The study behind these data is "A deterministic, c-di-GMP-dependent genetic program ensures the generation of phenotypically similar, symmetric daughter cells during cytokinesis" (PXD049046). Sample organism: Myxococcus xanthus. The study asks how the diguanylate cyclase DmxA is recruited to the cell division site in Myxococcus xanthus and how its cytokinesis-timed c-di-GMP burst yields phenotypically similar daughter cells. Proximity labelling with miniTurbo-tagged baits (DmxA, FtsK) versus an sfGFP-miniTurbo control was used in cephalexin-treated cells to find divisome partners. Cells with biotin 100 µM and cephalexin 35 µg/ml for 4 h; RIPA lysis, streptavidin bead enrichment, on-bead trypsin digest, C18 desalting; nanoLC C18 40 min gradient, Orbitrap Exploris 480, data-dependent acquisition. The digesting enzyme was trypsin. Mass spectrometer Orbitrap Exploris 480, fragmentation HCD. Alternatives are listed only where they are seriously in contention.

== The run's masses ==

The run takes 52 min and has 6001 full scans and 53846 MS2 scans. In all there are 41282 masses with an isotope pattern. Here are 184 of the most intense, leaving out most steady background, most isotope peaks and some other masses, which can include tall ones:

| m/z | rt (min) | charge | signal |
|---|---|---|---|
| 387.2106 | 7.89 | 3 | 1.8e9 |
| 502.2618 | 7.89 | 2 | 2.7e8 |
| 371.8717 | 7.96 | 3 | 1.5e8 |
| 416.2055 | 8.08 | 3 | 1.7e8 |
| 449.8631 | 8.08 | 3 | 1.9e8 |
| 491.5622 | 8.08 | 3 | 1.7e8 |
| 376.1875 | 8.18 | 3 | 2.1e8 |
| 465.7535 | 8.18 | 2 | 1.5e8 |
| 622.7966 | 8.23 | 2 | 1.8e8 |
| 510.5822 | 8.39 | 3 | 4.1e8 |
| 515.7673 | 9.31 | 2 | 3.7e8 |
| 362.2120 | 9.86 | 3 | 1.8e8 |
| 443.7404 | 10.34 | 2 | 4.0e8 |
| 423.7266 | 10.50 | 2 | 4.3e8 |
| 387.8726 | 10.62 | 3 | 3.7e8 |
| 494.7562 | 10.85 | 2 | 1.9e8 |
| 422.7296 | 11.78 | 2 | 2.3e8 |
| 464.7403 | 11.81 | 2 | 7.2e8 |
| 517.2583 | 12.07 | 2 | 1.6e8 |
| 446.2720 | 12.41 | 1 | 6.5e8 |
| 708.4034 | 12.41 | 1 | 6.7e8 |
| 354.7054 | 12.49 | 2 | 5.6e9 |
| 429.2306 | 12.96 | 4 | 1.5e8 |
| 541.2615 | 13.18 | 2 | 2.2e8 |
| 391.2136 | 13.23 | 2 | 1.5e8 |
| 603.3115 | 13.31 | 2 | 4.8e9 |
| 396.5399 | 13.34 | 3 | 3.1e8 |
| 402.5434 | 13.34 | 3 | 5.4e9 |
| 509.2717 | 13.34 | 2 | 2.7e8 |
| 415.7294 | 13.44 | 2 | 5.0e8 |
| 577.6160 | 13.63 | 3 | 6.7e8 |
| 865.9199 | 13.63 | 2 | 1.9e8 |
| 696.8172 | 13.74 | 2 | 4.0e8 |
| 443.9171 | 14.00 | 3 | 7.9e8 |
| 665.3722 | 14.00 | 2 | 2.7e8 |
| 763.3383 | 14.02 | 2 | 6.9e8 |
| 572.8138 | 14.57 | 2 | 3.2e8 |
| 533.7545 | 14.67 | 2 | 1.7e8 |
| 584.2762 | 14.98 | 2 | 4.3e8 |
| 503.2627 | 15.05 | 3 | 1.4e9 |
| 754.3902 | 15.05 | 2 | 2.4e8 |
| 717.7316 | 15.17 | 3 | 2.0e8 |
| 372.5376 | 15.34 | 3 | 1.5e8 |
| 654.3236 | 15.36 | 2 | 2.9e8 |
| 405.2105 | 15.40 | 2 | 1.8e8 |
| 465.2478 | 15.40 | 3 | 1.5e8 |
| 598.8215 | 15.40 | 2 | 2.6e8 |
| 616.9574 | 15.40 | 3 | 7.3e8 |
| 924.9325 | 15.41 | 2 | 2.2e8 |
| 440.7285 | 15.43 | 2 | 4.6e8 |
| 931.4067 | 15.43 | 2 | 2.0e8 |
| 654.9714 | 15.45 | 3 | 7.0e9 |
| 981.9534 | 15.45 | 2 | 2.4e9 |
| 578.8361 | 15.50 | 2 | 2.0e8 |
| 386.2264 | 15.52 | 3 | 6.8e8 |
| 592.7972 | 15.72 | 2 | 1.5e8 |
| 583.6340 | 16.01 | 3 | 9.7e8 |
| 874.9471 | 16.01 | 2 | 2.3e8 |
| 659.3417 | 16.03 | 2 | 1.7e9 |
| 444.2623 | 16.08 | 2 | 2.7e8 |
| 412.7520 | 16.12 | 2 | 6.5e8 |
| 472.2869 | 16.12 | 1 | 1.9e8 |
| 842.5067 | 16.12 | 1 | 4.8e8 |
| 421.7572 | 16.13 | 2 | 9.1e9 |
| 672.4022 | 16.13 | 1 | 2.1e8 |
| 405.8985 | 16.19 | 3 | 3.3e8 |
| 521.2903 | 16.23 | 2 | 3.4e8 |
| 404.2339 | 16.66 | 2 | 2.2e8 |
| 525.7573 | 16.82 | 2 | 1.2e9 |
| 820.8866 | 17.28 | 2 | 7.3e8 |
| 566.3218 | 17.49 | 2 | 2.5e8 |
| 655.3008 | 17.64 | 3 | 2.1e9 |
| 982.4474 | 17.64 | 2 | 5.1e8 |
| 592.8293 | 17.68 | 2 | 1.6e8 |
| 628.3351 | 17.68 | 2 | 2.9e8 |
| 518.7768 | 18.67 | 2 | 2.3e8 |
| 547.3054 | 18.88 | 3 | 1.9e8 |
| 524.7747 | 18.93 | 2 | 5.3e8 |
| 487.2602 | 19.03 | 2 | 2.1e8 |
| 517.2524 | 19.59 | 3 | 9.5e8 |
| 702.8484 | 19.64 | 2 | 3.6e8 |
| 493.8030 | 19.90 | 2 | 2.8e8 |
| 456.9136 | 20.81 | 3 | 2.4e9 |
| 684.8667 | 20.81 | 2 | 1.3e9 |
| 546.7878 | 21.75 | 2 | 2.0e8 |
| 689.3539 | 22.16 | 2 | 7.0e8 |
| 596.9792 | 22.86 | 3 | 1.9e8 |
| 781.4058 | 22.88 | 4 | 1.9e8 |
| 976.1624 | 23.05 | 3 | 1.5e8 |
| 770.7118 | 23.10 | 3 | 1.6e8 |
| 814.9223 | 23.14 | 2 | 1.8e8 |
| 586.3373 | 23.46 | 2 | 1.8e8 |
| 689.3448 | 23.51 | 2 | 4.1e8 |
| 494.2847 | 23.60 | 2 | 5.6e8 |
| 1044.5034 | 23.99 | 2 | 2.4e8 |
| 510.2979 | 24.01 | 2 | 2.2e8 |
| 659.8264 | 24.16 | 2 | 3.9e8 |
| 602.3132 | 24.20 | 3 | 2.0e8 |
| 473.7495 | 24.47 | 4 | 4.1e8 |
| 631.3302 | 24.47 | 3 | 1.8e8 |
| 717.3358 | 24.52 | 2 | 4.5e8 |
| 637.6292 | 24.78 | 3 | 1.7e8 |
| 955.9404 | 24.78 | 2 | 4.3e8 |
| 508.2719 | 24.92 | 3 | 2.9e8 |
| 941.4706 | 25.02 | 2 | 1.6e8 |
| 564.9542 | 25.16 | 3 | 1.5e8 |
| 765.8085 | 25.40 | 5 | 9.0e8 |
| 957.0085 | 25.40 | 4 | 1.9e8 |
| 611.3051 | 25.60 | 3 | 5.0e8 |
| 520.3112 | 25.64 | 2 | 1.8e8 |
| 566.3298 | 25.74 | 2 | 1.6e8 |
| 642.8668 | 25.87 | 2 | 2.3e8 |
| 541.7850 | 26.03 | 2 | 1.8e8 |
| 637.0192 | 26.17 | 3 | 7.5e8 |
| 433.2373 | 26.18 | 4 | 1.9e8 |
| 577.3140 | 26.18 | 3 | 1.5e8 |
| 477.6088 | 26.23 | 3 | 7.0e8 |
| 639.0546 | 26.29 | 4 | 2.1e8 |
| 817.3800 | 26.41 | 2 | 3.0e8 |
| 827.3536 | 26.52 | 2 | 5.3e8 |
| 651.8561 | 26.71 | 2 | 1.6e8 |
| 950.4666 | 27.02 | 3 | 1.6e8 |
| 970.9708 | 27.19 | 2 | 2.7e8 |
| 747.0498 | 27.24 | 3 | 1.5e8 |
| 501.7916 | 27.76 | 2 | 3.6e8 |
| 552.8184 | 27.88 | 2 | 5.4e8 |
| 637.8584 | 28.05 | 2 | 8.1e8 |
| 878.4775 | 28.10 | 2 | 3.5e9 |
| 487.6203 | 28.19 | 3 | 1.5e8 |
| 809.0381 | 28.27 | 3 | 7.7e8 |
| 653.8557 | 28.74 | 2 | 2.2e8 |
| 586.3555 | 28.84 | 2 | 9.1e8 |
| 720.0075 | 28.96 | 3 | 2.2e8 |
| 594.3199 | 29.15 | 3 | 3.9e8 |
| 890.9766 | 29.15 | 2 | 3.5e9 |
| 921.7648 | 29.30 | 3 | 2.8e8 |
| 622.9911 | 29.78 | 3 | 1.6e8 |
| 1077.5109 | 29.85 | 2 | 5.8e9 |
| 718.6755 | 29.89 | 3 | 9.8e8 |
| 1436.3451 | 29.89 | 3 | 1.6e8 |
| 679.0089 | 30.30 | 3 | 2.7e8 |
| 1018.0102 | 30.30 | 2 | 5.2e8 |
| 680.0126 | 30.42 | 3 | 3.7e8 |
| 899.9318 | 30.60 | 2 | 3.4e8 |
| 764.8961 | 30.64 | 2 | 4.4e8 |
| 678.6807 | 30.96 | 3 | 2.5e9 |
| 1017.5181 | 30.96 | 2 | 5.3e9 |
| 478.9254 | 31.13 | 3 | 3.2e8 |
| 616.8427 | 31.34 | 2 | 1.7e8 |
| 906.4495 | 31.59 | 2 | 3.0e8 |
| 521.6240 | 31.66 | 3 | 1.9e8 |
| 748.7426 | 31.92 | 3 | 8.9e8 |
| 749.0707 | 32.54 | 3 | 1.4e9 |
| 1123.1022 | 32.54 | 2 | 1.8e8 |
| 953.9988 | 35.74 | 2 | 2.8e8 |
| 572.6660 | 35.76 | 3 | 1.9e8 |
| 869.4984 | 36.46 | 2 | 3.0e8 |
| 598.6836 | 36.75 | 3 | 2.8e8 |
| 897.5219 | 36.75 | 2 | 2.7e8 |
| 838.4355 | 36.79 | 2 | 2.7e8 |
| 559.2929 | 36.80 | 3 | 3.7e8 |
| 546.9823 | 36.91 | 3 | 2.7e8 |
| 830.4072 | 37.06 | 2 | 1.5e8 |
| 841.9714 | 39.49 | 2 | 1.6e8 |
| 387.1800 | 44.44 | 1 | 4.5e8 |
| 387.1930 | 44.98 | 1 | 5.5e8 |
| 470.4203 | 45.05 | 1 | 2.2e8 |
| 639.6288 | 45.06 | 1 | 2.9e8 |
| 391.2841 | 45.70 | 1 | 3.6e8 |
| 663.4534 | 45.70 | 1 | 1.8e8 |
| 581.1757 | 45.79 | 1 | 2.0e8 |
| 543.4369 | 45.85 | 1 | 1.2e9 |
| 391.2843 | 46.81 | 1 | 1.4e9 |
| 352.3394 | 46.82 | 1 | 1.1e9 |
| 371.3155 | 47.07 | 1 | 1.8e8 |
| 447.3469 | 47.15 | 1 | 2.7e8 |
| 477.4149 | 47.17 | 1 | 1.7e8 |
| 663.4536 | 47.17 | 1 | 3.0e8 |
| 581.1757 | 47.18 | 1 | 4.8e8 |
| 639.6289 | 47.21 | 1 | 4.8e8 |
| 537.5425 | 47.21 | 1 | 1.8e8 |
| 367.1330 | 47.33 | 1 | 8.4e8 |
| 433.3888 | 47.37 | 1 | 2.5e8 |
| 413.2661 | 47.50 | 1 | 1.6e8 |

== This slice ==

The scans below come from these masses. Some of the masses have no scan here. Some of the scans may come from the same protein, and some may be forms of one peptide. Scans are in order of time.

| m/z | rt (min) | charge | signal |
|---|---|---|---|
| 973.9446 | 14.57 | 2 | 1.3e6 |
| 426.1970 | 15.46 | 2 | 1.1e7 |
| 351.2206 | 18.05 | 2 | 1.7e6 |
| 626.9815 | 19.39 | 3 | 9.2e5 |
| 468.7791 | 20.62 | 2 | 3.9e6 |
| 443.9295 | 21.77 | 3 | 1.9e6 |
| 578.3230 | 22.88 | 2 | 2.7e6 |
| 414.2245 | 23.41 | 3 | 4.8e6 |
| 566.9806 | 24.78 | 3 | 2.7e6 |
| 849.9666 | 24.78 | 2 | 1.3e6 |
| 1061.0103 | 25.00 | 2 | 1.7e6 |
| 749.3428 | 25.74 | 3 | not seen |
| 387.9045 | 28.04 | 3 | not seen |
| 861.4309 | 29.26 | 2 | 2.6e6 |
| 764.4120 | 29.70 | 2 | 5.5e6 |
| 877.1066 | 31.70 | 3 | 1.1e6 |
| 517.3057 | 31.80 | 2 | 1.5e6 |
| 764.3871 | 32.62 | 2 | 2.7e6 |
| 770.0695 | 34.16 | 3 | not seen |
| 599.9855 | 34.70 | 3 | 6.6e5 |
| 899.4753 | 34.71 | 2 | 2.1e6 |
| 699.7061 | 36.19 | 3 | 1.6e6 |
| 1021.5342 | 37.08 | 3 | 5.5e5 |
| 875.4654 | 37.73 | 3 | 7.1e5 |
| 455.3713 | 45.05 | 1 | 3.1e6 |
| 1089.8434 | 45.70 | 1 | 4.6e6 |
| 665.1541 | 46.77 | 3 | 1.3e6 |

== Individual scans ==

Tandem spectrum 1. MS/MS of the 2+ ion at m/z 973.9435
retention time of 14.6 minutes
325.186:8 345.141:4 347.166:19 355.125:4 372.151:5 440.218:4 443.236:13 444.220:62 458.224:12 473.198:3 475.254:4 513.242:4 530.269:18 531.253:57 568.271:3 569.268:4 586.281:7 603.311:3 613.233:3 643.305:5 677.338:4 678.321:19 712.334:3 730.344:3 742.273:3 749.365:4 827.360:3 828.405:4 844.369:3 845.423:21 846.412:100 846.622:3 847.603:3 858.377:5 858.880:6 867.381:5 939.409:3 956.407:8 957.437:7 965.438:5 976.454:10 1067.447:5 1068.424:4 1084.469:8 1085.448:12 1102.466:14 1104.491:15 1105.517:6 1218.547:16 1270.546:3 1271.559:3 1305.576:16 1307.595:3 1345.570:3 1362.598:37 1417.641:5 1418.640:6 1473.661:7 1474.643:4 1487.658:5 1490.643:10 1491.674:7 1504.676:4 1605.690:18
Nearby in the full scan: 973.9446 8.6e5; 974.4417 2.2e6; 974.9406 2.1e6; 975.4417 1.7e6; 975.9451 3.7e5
Fragment matches: 845.423 is y8; 530.269 is y5; 1102.466 is b10; 443.236 is y4; 458.224 is b4; 1085.448 is b10-17; 325.186 is b3-18; 956.407 is b9-17; 1084.469 is b10-18; 586.281 is b5; 957.437 is y9-17; 1418.640 is b13 13C; 858.880 is y16-17^2 13C; 965.438 is prec-17^2; 643.305 is b6; 1417.641 is b13; 858.377 is y16-17^2; 372.151 is internal QDQ; 1504.676 is b14; 345.141 is internal TQD; 677.338 is y6; 440.218 is b4-18; 828.405 is y8-17; 513.242 is y5-17; 712.334 is b7-18; 844.369 is b8; 827.360 is b8-17; 473.198 is internal TQDQ; 1271.559 is b12 13C; 568.271 is b5-18; 1270.546 is b12; 730.344 is b7
Best candidate: LTQDQGSNEEPAFSPNGR
Confidence: confident, 99%
From: Tol-Pal system protein TolB (tolB, Q84FF7)

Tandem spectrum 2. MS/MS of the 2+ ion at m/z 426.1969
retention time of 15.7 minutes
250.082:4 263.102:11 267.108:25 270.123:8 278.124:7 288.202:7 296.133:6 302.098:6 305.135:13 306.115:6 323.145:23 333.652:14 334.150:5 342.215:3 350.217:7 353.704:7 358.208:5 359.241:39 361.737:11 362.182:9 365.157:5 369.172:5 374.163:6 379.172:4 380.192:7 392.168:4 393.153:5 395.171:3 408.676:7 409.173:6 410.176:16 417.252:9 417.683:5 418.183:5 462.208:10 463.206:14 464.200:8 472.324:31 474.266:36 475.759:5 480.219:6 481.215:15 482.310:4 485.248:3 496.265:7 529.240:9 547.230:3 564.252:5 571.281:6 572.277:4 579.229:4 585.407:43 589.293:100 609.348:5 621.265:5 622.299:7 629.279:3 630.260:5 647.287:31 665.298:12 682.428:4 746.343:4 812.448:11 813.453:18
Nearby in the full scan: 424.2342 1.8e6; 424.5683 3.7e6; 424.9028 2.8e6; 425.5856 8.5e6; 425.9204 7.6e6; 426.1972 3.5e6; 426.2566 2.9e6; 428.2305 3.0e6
Fragment matches: 589.293 is y5; 359.241 is y3; 474.266 is y4; 263.102 is b2; 288.202 is y2; 302.098 is internal DDA; 571.281 is y5-18; 418.183 is prec-17^2 13C; 417.683 is prec-17^2; 342.215 is y3-17
Best candidate: DFDDAIR
Confidence: confident, 98%
From: Aldehyde dehydrogenase family protein (MXAN_5040, Q1D2C8)

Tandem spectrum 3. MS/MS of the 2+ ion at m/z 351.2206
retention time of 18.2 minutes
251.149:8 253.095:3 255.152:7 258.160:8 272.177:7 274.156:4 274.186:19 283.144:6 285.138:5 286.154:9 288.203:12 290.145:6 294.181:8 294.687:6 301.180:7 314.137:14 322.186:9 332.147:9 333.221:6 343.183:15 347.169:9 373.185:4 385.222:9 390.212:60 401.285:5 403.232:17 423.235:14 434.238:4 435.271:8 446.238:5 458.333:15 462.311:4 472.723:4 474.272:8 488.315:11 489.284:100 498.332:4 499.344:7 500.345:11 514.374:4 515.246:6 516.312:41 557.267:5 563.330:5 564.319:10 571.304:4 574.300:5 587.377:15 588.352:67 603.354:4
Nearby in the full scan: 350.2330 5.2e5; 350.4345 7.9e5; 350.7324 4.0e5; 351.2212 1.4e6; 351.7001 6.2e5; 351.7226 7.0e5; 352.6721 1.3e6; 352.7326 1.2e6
Fragment matches: -
Best candidate: none found

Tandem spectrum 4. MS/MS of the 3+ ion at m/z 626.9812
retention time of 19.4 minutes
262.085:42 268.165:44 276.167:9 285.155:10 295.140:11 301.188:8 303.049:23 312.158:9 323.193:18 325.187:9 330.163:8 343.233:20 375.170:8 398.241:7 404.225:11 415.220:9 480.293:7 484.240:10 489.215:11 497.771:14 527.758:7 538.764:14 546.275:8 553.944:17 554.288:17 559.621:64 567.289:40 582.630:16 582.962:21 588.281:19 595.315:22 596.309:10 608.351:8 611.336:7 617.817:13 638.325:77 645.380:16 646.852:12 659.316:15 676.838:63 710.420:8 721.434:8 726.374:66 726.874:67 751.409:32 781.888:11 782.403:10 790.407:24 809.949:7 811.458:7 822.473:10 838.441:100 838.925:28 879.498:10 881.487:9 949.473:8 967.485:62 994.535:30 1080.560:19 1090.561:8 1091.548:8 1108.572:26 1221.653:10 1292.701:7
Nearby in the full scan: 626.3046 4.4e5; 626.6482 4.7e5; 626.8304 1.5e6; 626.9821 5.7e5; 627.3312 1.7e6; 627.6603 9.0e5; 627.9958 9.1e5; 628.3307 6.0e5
Fragment matches: 726.874 is y13^2 13C; 726.374 is y13^2; 559.621 is y15^3; 676.838 is y12^2; 838.925 is y15^2; 790.407 is y14^2; 595.315 is y11^2; 323.193 is y6^2; 645.380 is y6; 538.764 is y10^2; 781.888 is y14-17^2
Best candidate: GGSPQVYIMNADGTGVRR via the M+1 peak
Confidence: fairly confident, 90%
From: Tol-Pal system protein TolB (tolB, Q84FF7)

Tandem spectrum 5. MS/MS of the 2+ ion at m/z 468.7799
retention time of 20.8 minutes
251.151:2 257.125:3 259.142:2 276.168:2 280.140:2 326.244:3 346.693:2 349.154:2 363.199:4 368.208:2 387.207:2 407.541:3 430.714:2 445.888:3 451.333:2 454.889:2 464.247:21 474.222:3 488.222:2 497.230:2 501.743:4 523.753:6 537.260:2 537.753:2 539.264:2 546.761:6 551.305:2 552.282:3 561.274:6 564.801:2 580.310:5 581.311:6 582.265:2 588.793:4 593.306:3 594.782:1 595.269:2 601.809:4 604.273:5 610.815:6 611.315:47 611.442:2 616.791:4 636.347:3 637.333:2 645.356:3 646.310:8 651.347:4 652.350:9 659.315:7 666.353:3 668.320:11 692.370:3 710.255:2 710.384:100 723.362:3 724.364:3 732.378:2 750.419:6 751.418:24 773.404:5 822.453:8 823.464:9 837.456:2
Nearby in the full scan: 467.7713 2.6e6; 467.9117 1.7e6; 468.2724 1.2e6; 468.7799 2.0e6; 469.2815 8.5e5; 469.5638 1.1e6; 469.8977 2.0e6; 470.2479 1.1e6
Fragment matches: 710.384 is y6; 611.315 is y5; 464.247 is y4; 823.464 is y7; 363.199 is y3; 326.244 is b3; 692.370 is y6-18; 593.306 is y5-18; 259.142 is y2-17; 276.168 is y2; 346.693 is y6-18^2
Best candidate: LIVFTSTR
Confidence: confident, 99%
From: Tol-Pal system protein TolB (tolB, Q84FF7)

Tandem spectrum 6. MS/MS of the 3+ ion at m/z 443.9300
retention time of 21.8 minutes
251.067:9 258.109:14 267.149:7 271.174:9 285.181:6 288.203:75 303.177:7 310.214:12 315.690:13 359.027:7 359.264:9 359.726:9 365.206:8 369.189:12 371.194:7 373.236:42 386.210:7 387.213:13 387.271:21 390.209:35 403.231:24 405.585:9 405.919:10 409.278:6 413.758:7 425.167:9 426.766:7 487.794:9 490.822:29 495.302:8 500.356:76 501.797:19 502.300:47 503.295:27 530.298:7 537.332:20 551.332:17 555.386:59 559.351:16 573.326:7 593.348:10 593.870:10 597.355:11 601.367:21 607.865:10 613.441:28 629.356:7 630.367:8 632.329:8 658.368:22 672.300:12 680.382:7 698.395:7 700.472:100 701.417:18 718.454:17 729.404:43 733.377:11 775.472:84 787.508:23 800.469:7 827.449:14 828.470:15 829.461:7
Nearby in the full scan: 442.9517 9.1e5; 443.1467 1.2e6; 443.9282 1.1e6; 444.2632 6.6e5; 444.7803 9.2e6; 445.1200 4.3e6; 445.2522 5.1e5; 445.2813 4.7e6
Fragment matches: 288.203 is y2; 502.300 is y4; 729.404 is b7; 403.231 is y3; 658.368 is b6; 601.367 is y5; 828.470 is b8; 271.174 is y2-17; 495.302 is b5; 365.206 is b7^2; 630.367 is a6; 573.326 is y10^2
Best candidate: ALRPGYAVVDLR
Confidence: fairly confident, 90%
From: Two-component system response regulator (BHS09_31260, A0AAE6G506)

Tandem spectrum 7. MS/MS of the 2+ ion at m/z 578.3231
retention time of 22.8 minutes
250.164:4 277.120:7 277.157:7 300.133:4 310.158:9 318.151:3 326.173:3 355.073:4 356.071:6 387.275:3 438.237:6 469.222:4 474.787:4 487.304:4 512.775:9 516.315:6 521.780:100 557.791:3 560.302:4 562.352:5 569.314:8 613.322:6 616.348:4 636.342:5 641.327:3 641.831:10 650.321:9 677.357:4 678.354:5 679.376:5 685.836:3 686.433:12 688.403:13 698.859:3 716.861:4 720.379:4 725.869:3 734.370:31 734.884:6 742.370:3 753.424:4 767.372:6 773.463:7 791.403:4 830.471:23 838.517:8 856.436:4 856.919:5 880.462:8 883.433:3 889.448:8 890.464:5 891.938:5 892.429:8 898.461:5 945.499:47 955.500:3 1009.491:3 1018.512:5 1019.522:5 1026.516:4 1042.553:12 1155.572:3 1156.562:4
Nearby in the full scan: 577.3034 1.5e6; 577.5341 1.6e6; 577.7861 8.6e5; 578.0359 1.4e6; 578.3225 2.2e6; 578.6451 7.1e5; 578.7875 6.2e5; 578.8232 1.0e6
Fragment matches: 521.780 is y10^2; 945.499 is y9; 830.471 is y8; 1042.553 is y10; 512.775 is y10-18^2; 569.314 is prec-18^2; 773.463 is y7; 516.315 is y4; 326.173 is b3; 387.275 is y3
Best candidate: LPDGSGLELVR
Confidence: confident, 99%
From: Two-component system response regulator (BHS09_31260, A0AAE6G506)

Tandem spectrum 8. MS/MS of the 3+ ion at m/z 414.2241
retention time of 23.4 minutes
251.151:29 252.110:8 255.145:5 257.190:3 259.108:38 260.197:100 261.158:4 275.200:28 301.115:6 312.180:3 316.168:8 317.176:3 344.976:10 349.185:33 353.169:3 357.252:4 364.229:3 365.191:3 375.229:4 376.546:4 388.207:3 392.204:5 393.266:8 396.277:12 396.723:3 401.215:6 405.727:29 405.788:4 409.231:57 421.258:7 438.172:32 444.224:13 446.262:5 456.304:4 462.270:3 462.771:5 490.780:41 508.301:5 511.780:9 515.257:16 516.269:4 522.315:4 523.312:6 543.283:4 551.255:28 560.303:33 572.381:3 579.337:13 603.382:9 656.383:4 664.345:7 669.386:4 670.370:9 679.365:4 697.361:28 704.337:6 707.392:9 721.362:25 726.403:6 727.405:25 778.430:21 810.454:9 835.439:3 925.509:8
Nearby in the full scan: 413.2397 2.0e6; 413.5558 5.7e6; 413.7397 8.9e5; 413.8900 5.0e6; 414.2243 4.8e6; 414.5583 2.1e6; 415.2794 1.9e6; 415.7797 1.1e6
Fragment matches: 409.231 is y3; 778.430 is y7; 579.337 is y5; 511.780 is y9^2; 707.392 is y6; 316.168 is b3; 925.509 is y8; 508.301 is y4; 392.204 is y3-17; 516.269 is b5-18; 312.180 is y2
Best candidate: AFPFAQAVPHR
Confidence: confident, 99%
From: Diacylglycerol kinase (HNV28_20350, A0A7Y4MSM8)

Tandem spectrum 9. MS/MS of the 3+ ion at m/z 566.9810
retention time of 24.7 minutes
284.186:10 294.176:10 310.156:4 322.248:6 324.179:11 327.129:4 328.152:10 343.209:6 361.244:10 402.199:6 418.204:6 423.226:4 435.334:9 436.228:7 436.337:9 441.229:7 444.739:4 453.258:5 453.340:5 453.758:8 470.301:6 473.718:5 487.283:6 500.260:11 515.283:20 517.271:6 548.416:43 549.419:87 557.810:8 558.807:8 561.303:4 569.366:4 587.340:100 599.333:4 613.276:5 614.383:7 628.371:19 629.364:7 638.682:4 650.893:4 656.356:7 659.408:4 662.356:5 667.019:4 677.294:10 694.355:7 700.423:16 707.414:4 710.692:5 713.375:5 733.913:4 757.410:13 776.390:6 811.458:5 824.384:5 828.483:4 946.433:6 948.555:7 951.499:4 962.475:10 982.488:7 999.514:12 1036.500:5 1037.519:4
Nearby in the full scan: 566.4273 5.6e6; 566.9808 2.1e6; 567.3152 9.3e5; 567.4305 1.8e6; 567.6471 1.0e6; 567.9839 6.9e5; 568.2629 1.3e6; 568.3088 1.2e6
Fragment matches: 587.340 is y5; 515.283 is b5; 628.371 is b6; 700.423 is y6; 757.410 is b7; 999.514 is b9; 500.260 is b9^2; 328.152 is internal PET; 361.244 is y3; 294.176 is y5^2; 982.488 is b9-17; 436.228 is b8^2; 470.301 is internal KDII; 402.199 is b4; 811.458 is y7-17; 828.483 is y7; 561.303 is prec-17^3
Best candidate: SAKDIIENQIPETLK
Confidence: confident, 99%
From: SCP-2 sterol transfer family protein (BHS09_14285, A0A4Y6B1F3)

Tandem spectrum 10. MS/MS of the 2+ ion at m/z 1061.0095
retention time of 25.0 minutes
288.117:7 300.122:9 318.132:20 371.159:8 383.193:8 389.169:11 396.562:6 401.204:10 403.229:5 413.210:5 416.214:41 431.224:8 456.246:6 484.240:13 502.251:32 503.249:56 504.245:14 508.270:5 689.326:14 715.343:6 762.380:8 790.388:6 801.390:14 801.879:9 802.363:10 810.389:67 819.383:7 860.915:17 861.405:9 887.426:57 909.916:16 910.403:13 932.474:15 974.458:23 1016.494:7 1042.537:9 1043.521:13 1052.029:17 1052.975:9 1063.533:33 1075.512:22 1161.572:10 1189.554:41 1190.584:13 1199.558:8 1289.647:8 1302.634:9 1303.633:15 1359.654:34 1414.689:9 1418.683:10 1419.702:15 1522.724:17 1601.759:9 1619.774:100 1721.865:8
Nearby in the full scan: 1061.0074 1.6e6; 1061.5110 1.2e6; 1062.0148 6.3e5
Fragment matches: 1619.774 is y15; 810.389 is y15^2; 887.426 is y8; 503.249 is y5; 416.214 is y4; 1189.554 is y11; 1359.654 is y13; 502.251 is b5; 974.458 is y9; 1075.512 is y10; 318.132 is internal TDT; 860.915 is y16^2; 1522.724 is y14; 909.916 is y17-17^2; 932.474 is b9; 1303.633 is y12 13C; 689.326 is y6; 484.240 is b5-18; 401.204 is b4; 300.122 is internal SPD; 1302.634 is y12; 801.879 is y15-17^2; 1414.689 is b14-18; 1601.759 is b15-17; 383.193 is b4-18; 1016.494 is y19-18^2; 819.383 is b8
Best candidate: ALTDTPYGLNTSPTWSPDGK
Confidence: confident, 99%
From: Tol-Pal system protein TolB (tolB, Q84FF7)

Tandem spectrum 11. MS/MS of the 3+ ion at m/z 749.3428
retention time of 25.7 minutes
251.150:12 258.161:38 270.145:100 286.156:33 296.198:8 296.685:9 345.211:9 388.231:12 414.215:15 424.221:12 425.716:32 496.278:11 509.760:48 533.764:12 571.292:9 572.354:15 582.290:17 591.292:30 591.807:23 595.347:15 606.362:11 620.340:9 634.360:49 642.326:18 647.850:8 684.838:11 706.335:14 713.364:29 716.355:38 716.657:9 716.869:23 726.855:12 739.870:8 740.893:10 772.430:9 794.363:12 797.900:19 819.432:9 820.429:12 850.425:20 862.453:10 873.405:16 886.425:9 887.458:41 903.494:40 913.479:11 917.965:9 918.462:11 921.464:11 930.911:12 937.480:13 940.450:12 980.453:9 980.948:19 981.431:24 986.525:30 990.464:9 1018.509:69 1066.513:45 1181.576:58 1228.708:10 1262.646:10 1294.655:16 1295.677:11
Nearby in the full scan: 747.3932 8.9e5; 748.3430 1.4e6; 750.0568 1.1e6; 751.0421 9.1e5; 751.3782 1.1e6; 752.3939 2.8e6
Fragment matches: 1018.509 is y10; 1181.576 is y11; 509.760 is y10^2; 258.161 is a2; 286.156 is b2; 425.716 is y8^2; 591.292 is y11^2; 713.364 is y7; 850.425 is y8; 797.900 is y14^2; 980.948 is y17^2; 642.326 is y6; 1294.655 is y12; 414.215 is internal YHI; 424.221 is y4; 921.464 is y9; 571.292 is y5
Best candidate: VWTNC[Trioxidation]YHIYPAHAAFGGYK
Confidence: fairly confident, 90%
From: Aldehyde dehydrogenase family protein (MXAN_5040, Q1D2C8)

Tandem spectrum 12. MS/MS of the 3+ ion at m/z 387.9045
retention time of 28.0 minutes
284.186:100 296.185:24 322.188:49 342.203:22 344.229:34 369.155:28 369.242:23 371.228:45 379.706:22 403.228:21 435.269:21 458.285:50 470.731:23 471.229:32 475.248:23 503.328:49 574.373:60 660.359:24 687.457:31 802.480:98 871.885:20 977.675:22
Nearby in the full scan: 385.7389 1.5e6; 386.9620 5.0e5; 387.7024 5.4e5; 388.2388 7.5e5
Fragment matches: 802.480 is y7; 574.373 is y5; 458.285 is y8^2; 503.328 is y4; 344.229 is y6^2; 687.457 is y6; 475.248 is b4; 342.203 is internal IDL
Best candidate: FVIDLASLRK
Confidence: confident, 99%
From: Alcohol dehydrogenase (Q8KRC3)

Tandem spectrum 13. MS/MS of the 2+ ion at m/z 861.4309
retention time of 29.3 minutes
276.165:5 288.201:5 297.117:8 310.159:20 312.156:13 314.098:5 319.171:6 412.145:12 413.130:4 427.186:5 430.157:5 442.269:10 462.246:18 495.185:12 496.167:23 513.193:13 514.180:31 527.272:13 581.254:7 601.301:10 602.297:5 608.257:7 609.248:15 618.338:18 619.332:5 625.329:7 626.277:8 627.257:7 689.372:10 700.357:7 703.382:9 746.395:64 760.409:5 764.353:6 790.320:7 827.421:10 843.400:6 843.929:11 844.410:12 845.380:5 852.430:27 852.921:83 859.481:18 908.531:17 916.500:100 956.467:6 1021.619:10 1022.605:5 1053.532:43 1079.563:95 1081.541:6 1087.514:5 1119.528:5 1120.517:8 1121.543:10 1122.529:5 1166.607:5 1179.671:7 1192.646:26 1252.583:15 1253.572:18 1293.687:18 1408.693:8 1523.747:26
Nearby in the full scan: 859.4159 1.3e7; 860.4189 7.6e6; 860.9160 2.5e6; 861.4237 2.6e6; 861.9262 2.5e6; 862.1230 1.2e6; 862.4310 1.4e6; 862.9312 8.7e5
Fragment matches: 916.500 is y9; 1079.563 is y10; 852.921 is prec-17^2; 746.395 is y7; 852.430 is prec-18^2; 1192.646 is y11; 859.481 is y8; 1293.687 is y12; 618.338 is y5; 462.246 is y3; 513.193 is b5-17; 412.145 is b4-17; 689.372 is y6; 297.117 is b3-17; 626.277 is b6-17; 276.165 is y2; 1087.514 is b11-17; 845.380 is b8-18
Best candidate: QANDTLYGLGAGVWTR
Confidence: confident, 99%
From: Aldehyde dehydrogenase family protein (MXAN_5040, Q1D2C8)

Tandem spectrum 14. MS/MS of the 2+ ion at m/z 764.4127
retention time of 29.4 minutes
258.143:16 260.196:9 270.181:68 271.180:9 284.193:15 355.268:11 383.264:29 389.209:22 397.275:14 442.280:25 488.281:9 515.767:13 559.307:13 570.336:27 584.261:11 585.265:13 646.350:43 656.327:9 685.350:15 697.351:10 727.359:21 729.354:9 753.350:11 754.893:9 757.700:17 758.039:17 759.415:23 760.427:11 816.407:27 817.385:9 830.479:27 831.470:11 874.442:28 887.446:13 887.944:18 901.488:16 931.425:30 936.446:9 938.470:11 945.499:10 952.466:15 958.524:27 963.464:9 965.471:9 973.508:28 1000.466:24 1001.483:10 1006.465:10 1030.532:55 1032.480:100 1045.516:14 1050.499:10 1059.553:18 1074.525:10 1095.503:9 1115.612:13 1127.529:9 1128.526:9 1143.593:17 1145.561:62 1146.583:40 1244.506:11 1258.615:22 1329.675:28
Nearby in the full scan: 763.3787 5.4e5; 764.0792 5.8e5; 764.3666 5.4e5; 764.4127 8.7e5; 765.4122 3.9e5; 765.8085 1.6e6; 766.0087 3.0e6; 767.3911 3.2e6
Fragment matches: 1032.480 is y9; 270.181 is b3; 1145.561 is y10; 931.425 is y8; 383.264 is b4; 1329.675 is y12; 816.407 is y7; 570.336 is y5; 442.280 is y4; 685.350 is y6; 355.268 is a4; 1128.526 is y10-17; 1127.529 is y10-18
Best candidate: VVALLTDMDQPLGR
Confidence: confident, 99%
From: thymidine phosphorylase (BHS09_28580, A0AAE6G4Q5)
Apparently also in the isolation window: AAREEGIFVGISTGAALSAVNQK, 3+, precursor 763.75. Ions: 488.281 is y4; 646.350 is y6; 874.442 is b8; 958.524 is y10; 973.508 is b9; 1030.532 is b10

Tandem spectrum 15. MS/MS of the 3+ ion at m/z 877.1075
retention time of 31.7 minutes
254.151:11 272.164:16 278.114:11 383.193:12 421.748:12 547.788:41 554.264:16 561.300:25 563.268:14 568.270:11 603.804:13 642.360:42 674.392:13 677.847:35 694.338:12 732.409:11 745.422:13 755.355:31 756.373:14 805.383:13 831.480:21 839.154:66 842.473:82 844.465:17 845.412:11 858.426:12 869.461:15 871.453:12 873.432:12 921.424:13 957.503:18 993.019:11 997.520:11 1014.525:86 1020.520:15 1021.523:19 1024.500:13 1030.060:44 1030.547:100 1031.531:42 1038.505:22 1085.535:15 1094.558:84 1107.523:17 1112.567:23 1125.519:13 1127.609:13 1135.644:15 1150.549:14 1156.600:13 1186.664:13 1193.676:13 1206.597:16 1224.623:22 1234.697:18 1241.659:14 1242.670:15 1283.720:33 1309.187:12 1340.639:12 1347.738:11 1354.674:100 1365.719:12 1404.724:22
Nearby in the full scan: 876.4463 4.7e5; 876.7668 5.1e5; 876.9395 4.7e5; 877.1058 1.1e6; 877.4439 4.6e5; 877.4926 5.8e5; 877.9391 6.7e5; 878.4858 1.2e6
Fragment matches: 1014.525 is y10; 842.473 is y8; 755.355 is b7; 561.300 is y5; 1038.505 is b10; 1224.623 is b12; 1404.724 is y13; 957.503 is y9; 1107.523 is b11-18; 554.264 is b11-18^2; 1206.597 is b12-18; 1242.670 is y12 13C; 1241.659 is y12; 563.268 is b11^2; 745.422 is y7; 603.804 is b12-18^2; 1127.609 is y11; 921.424 is b9-18; 1125.519 is b11; 674.392 is y6; 383.193 is internal LGDP; 421.748 is y8^2; 694.338 is b13^2
Best candidate: HLFGEGNPSVSVYNLGDPALTVDAR via the M+1 peak
Confidence: fairly confident, 85%

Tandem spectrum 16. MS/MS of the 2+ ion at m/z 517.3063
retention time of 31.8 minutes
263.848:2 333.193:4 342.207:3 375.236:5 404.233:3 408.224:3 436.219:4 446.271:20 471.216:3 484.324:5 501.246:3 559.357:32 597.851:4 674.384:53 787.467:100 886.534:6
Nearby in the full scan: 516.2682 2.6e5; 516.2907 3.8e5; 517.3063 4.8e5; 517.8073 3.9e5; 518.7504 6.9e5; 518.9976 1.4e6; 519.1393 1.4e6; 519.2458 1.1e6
Compared with scan 12, the neutral mass is about 128.09 Da lighter. Shifted by that mass: that scan's y4 to 375.236 (y3 here), y5 to 446.271 (y4 here), y6 to 559.357 (y5 here), y7 to 674.384 (y6 here).
Fragment matches: 787.467 is y7; 674.384 is y6; 559.357 is y5; 446.271 is y4; 886.534 is y8; 375.236 is y3
Best candidate: FVIDLASLR
Confidence: confident, 99%
From: Alcohol dehydrogenase (Q8KRC3)

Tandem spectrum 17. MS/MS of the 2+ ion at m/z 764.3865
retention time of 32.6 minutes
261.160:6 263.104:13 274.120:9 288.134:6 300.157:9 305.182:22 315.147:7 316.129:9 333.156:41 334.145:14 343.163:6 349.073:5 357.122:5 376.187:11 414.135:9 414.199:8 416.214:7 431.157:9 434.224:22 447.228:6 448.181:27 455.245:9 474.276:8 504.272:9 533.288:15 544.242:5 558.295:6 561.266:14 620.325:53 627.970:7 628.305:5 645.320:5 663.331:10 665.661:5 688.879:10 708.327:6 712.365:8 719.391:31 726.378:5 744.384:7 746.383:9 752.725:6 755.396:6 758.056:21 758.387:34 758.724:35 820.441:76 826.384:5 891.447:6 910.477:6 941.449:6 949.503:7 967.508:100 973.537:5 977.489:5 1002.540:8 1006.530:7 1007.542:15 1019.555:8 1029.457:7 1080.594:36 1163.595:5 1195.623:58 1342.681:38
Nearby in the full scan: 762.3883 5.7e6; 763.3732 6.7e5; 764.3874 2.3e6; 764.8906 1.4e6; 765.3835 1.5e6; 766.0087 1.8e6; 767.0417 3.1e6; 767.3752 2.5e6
Fragment matches: 967.508 is y9; 820.441 is y8; 1195.623 is y11; 620.325 is y6; 333.156 is b3; 1342.681 is y12; 1080.594 is y10; 719.391 is y7; 448.181 is b4; 305.182 is y3; 434.224 is y4; 533.288 is y5; 561.266 is b5; 263.104 is internal FD; 376.187 is internal FDL; 663.331 is y12-17^2; 431.157 is b4-17; 316.129 is b3-17; 949.503 is y9-18; 315.147 is b3-18; 416.214 is y4-18; 261.160 is internal LF; 708.327 is b6; 544.242 is b5-17
Best candidate: NAFDLFTVSVETGK
Confidence: confident, 99%
From: Tol-Pal system protein TolB (tolB, Q84FF7)

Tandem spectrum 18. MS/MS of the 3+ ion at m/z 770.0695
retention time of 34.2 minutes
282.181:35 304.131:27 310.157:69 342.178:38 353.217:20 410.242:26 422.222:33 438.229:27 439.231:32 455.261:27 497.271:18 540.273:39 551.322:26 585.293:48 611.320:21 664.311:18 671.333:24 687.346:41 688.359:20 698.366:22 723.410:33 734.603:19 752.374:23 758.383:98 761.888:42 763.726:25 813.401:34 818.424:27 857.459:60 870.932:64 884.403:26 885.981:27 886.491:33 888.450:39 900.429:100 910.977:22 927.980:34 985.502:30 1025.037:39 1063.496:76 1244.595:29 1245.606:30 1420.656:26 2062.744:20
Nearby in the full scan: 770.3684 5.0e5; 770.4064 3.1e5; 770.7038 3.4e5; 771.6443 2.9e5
Fragment matches: 758.383 is y6; 870.932 is y16^2; 857.459 is y7; 687.346 is y5; 540.273 is y4; 342.178 is b4; 282.181 is internal LPA; 813.401 is y15-18^2; 439.231 is y3; 1245.606 is y11 13C; 985.502 is y8; 1244.595 is y11; 455.261 is b5; 551.322 is b6-17; 497.271 is internal PALSQ
Best candidate: GGINILPALSQDGSQVAFTTYR
Confidence: fairly confident, 90%
From: Tol-Pal system protein TolB (tolB, Q84FF7)

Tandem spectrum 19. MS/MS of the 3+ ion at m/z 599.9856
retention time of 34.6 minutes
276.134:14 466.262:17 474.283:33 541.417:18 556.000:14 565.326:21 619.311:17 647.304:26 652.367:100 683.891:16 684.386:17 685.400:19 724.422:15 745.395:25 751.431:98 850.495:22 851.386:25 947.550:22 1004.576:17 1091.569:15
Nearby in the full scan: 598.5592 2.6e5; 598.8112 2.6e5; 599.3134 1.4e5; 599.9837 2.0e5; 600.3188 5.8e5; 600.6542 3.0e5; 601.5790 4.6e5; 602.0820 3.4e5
Fragment matches: 652.367 is y6; 751.431 is y7; 474.283 is y9^2; 647.304 is b5; 851.386 is b7; 850.495 is y8; 947.550 is y9; 565.326 is y5; 466.262 is y4; 1004.576 is y10; 276.134 is b2
Best candidate: FQEEIFGPVVSVATFK
Confidence: confident, 99%
From: Aldehyde dehydrogenase family protein (MXAN_5040, Q1D2C8)

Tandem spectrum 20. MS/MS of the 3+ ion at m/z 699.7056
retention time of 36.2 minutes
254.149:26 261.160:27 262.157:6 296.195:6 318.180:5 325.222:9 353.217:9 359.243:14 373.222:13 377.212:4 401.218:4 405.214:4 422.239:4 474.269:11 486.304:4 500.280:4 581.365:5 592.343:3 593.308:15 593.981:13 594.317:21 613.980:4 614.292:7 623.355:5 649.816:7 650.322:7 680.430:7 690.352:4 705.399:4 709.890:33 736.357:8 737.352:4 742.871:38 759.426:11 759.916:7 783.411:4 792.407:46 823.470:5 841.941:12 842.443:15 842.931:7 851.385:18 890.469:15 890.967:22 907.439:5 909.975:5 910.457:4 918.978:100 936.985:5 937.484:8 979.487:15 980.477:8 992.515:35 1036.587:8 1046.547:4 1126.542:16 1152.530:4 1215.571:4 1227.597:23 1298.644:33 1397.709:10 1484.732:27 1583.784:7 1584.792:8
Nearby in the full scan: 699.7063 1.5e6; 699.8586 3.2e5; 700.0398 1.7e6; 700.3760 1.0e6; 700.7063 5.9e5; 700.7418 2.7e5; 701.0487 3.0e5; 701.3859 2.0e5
Fragment matches: 918.978 is y17^2; 792.407 is y14^2; 742.871 is y13^2; 992.515 is y18^2; 1298.644 is y11; 261.160 is b2; 1484.732 is y13; 254.149 is internal GPV; 1227.597 is y10; 890.967 is y16^2 13C; 594.317 is y16^3 13C; 851.385 is y7; 1126.542 is y9; 890.469 is y16^2; 979.487 is y8; 842.443 is y15^2 13C; 359.243 is y3; 593.981 is y16^3; 841.941 is y15^2; 474.269 is y4; 1397.709 is y12; 353.217 is internal GPVV; 736.357 is y6; 1584.792 is y14 13C; 1583.784 is y14; 650.322 is y11^2 13C; 614.292 is y10^2; 649.816 is y11^2; 296.195 is internal PVV; 318.180 is b3; 909.975 is y17-18^2; 910.457 is y17-17^2; 690.352 is y12-18^2; 401.218 is internal FGPV; 783.411 is y14-18^2
Best candidate: IFGPVVSVATFKDFDDAIR
Confidence: confident, 99%
From: Aldehyde dehydrogenase family protein (MXAN_5040, Q1D2C8)

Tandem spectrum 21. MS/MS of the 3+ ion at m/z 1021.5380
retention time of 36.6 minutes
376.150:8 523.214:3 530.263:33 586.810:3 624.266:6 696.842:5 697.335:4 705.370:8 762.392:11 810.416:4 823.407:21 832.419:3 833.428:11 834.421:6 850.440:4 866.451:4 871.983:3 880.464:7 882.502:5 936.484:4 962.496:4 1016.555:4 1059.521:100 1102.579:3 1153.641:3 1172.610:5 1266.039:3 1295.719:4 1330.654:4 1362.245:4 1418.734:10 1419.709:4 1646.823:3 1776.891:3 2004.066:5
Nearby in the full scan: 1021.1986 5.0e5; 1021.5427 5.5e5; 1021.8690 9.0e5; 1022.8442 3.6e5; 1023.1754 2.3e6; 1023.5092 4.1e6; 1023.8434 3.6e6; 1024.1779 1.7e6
Fragment matches: -
Best candidate: no peptide assigned

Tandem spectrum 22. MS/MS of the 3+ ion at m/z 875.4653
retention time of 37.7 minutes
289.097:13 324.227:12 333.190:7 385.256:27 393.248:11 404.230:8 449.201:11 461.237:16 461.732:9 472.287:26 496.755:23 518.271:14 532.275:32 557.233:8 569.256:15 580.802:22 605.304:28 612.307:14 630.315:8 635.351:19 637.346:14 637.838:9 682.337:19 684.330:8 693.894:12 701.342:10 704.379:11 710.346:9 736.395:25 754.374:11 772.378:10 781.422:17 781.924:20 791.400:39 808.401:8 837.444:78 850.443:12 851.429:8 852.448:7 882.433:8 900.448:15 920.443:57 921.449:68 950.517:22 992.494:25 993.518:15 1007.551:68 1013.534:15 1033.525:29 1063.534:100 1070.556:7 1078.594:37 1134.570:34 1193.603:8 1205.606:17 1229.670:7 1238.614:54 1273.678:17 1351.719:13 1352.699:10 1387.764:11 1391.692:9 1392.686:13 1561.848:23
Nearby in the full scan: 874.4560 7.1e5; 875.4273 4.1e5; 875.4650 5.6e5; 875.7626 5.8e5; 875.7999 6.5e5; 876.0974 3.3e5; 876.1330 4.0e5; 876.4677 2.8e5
Fragment matches: 1063.534 is b11; 837.444 is y7; 1007.551 is y9; 1238.614 is y11; 1078.594 is y10; 1134.570 is y22-17^2; 385.256 is y3; 472.287 is y4; 992.494 is b10; 736.395 is y6; 1561.848 is y14; 950.517 is y8; 781.924 is y14^2 13C; 635.351 is y5; 682.337 is b6; 1273.678 is b13; 781.422 is y14^2; 461.237 is internal YSPL; 569.256 is internal PENLD; 289.097 is internal C[Carbamidomethyl]AG; 1351.719 is y12; 324.227 is internal PLL; 850.443 is b8; 449.201 is internal TYSP; 852.448 is y16^2
Best candidate: IPENLDPAAAAPLLC[Carbamidomethyl]AGITTYSPLR
Confidence: confident, 98%
From: Alcohol dehydrogenase (Q8KRC3)
Apparently also in the isolation window: TISEQAAAQLGYDAATIESVSNAWK, 3+, precursor 875.43. Ions: 333.190 is y2; 404.230 is y3; 518.271 is y4; 605.304 is y5; 701.342 is b7; 772.378 is b8; 791.400 is y7; 920.443 is y8; 1033.525 is y9; 1205.606 is y11

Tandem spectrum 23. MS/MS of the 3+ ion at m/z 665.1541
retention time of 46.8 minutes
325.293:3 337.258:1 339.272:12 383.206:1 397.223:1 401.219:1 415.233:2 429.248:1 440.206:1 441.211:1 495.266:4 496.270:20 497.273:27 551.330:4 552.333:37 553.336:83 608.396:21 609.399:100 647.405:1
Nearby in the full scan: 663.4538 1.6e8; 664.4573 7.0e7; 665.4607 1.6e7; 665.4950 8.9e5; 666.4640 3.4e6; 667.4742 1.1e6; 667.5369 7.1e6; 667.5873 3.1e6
Fragment matches: -
Best candidate: no reliable match

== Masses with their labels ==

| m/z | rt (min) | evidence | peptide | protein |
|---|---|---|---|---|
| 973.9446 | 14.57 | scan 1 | LTQDQGSNEEPAFSPNGR | tolB |
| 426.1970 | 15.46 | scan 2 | DFDDAIR | Aldehyde dehydrogenase family protein (Q1D2C8) |
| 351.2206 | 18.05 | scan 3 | unlabelled | - |
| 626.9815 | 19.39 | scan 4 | GGSPQVYIMNADGTGVRR via the M+1 peak | tolB |
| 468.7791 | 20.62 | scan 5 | LIVFTSTR | tolB |
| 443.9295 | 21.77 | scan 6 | ALRPGYAVVDLR | Two-component system response regulator (A0AAE6G506) |
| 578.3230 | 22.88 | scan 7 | LPDGSGLELVR | Two-component system response regulator (A0AAE6G506) |
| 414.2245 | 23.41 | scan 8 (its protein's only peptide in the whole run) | AFPFAQAVPHR | Diacylglycerol kinase (A0A7Y4MSM8) (rests on one peptide) |
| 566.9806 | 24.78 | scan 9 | SAKDIIENQIPETLK | SCP-2 sterol transfer family protein (A0A4Y6B1F3) |
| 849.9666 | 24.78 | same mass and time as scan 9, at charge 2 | SAKDIIENQIPETLK | SCP-2 sterol transfer family protein (A0A4Y6B1F3) |
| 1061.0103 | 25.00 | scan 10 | ALTDTPYGLNTSPTWSPDGK | tolB |
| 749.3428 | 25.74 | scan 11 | VWTNC[Trioxidation]YHIYPAHAAFGGYK | Aldehyde dehydrogenase family protein (Q1D2C8) |
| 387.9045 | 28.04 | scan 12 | FVIDLASLRK | Alcohol dehydrogenase (Q8KRC3) |
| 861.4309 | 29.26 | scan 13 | QANDTLYGLGAGVWTR | Aldehyde dehydrogenase family protein (Q1D2C8) |
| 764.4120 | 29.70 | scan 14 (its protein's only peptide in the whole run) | VVALLTDMDQPLGR | thymidine phosphorylase (A0AAE6G4Q5) (rests on one peptide) |
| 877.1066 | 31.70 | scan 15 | HLFGEGNPSVSVYNLGDPALTVDAR via the M+1 peak | - |
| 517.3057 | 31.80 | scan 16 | FVIDLASLR | Alcohol dehydrogenase (Q8KRC3) |
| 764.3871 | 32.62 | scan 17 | NAFDLFTVSVETGK | tolB |
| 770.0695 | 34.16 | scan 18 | GGINILPALSQDGSQVAFTTYR | tolB |
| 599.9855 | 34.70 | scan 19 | FQEEIFGPVVSVATFK | Aldehyde dehydrogenase family protein (Q1D2C8) |
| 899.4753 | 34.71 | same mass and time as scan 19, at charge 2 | FQEEIFGPVVSVATFK | Aldehyde dehydrogenase family protein (Q1D2C8) |
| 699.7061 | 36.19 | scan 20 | IFGPVVSVATFKDFDDAIR | Aldehyde dehydrogenase family protein (Q1D2C8) |
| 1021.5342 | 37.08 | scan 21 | unlabelled | - |
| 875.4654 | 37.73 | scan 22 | IPENLDPAAAAPLLC[Carbamidomethyl]AGITTYSPLR | Alcohol dehydrogenase (Q8KRC3) |
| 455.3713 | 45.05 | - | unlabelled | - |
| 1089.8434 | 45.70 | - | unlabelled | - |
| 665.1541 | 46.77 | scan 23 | unlabelled | - |

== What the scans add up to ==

- Scans 1, 4, 5, 10, 17 and 18: 6 peptides of Tol-Pal system protein TolB (tolB, Q84FF7). These scans cover residues 195-216, 277-296, 305-322, 351-364 and 368-393 of its 431 residues.
- Scans 2, 11, 13, 19 and 20: 5 peptides of Aldehyde dehydrogenase family protein (MXAN_5040, Q1D2C8). These scans cover residues 399-437 and 454-472 of its 506 residues.
- Scans 6 and 7: 2 peptides of Two-component system response regulator (BHS09_31260, A0AAE6G506). These scans cover residues 49-71 of its 183 residues.
- Scans 12, 16 and 22: 3 peptides of Alcohol dehydrogenase (Q8KRC3). These scans cover residues 145-169 and 340-349 of its 349 residues.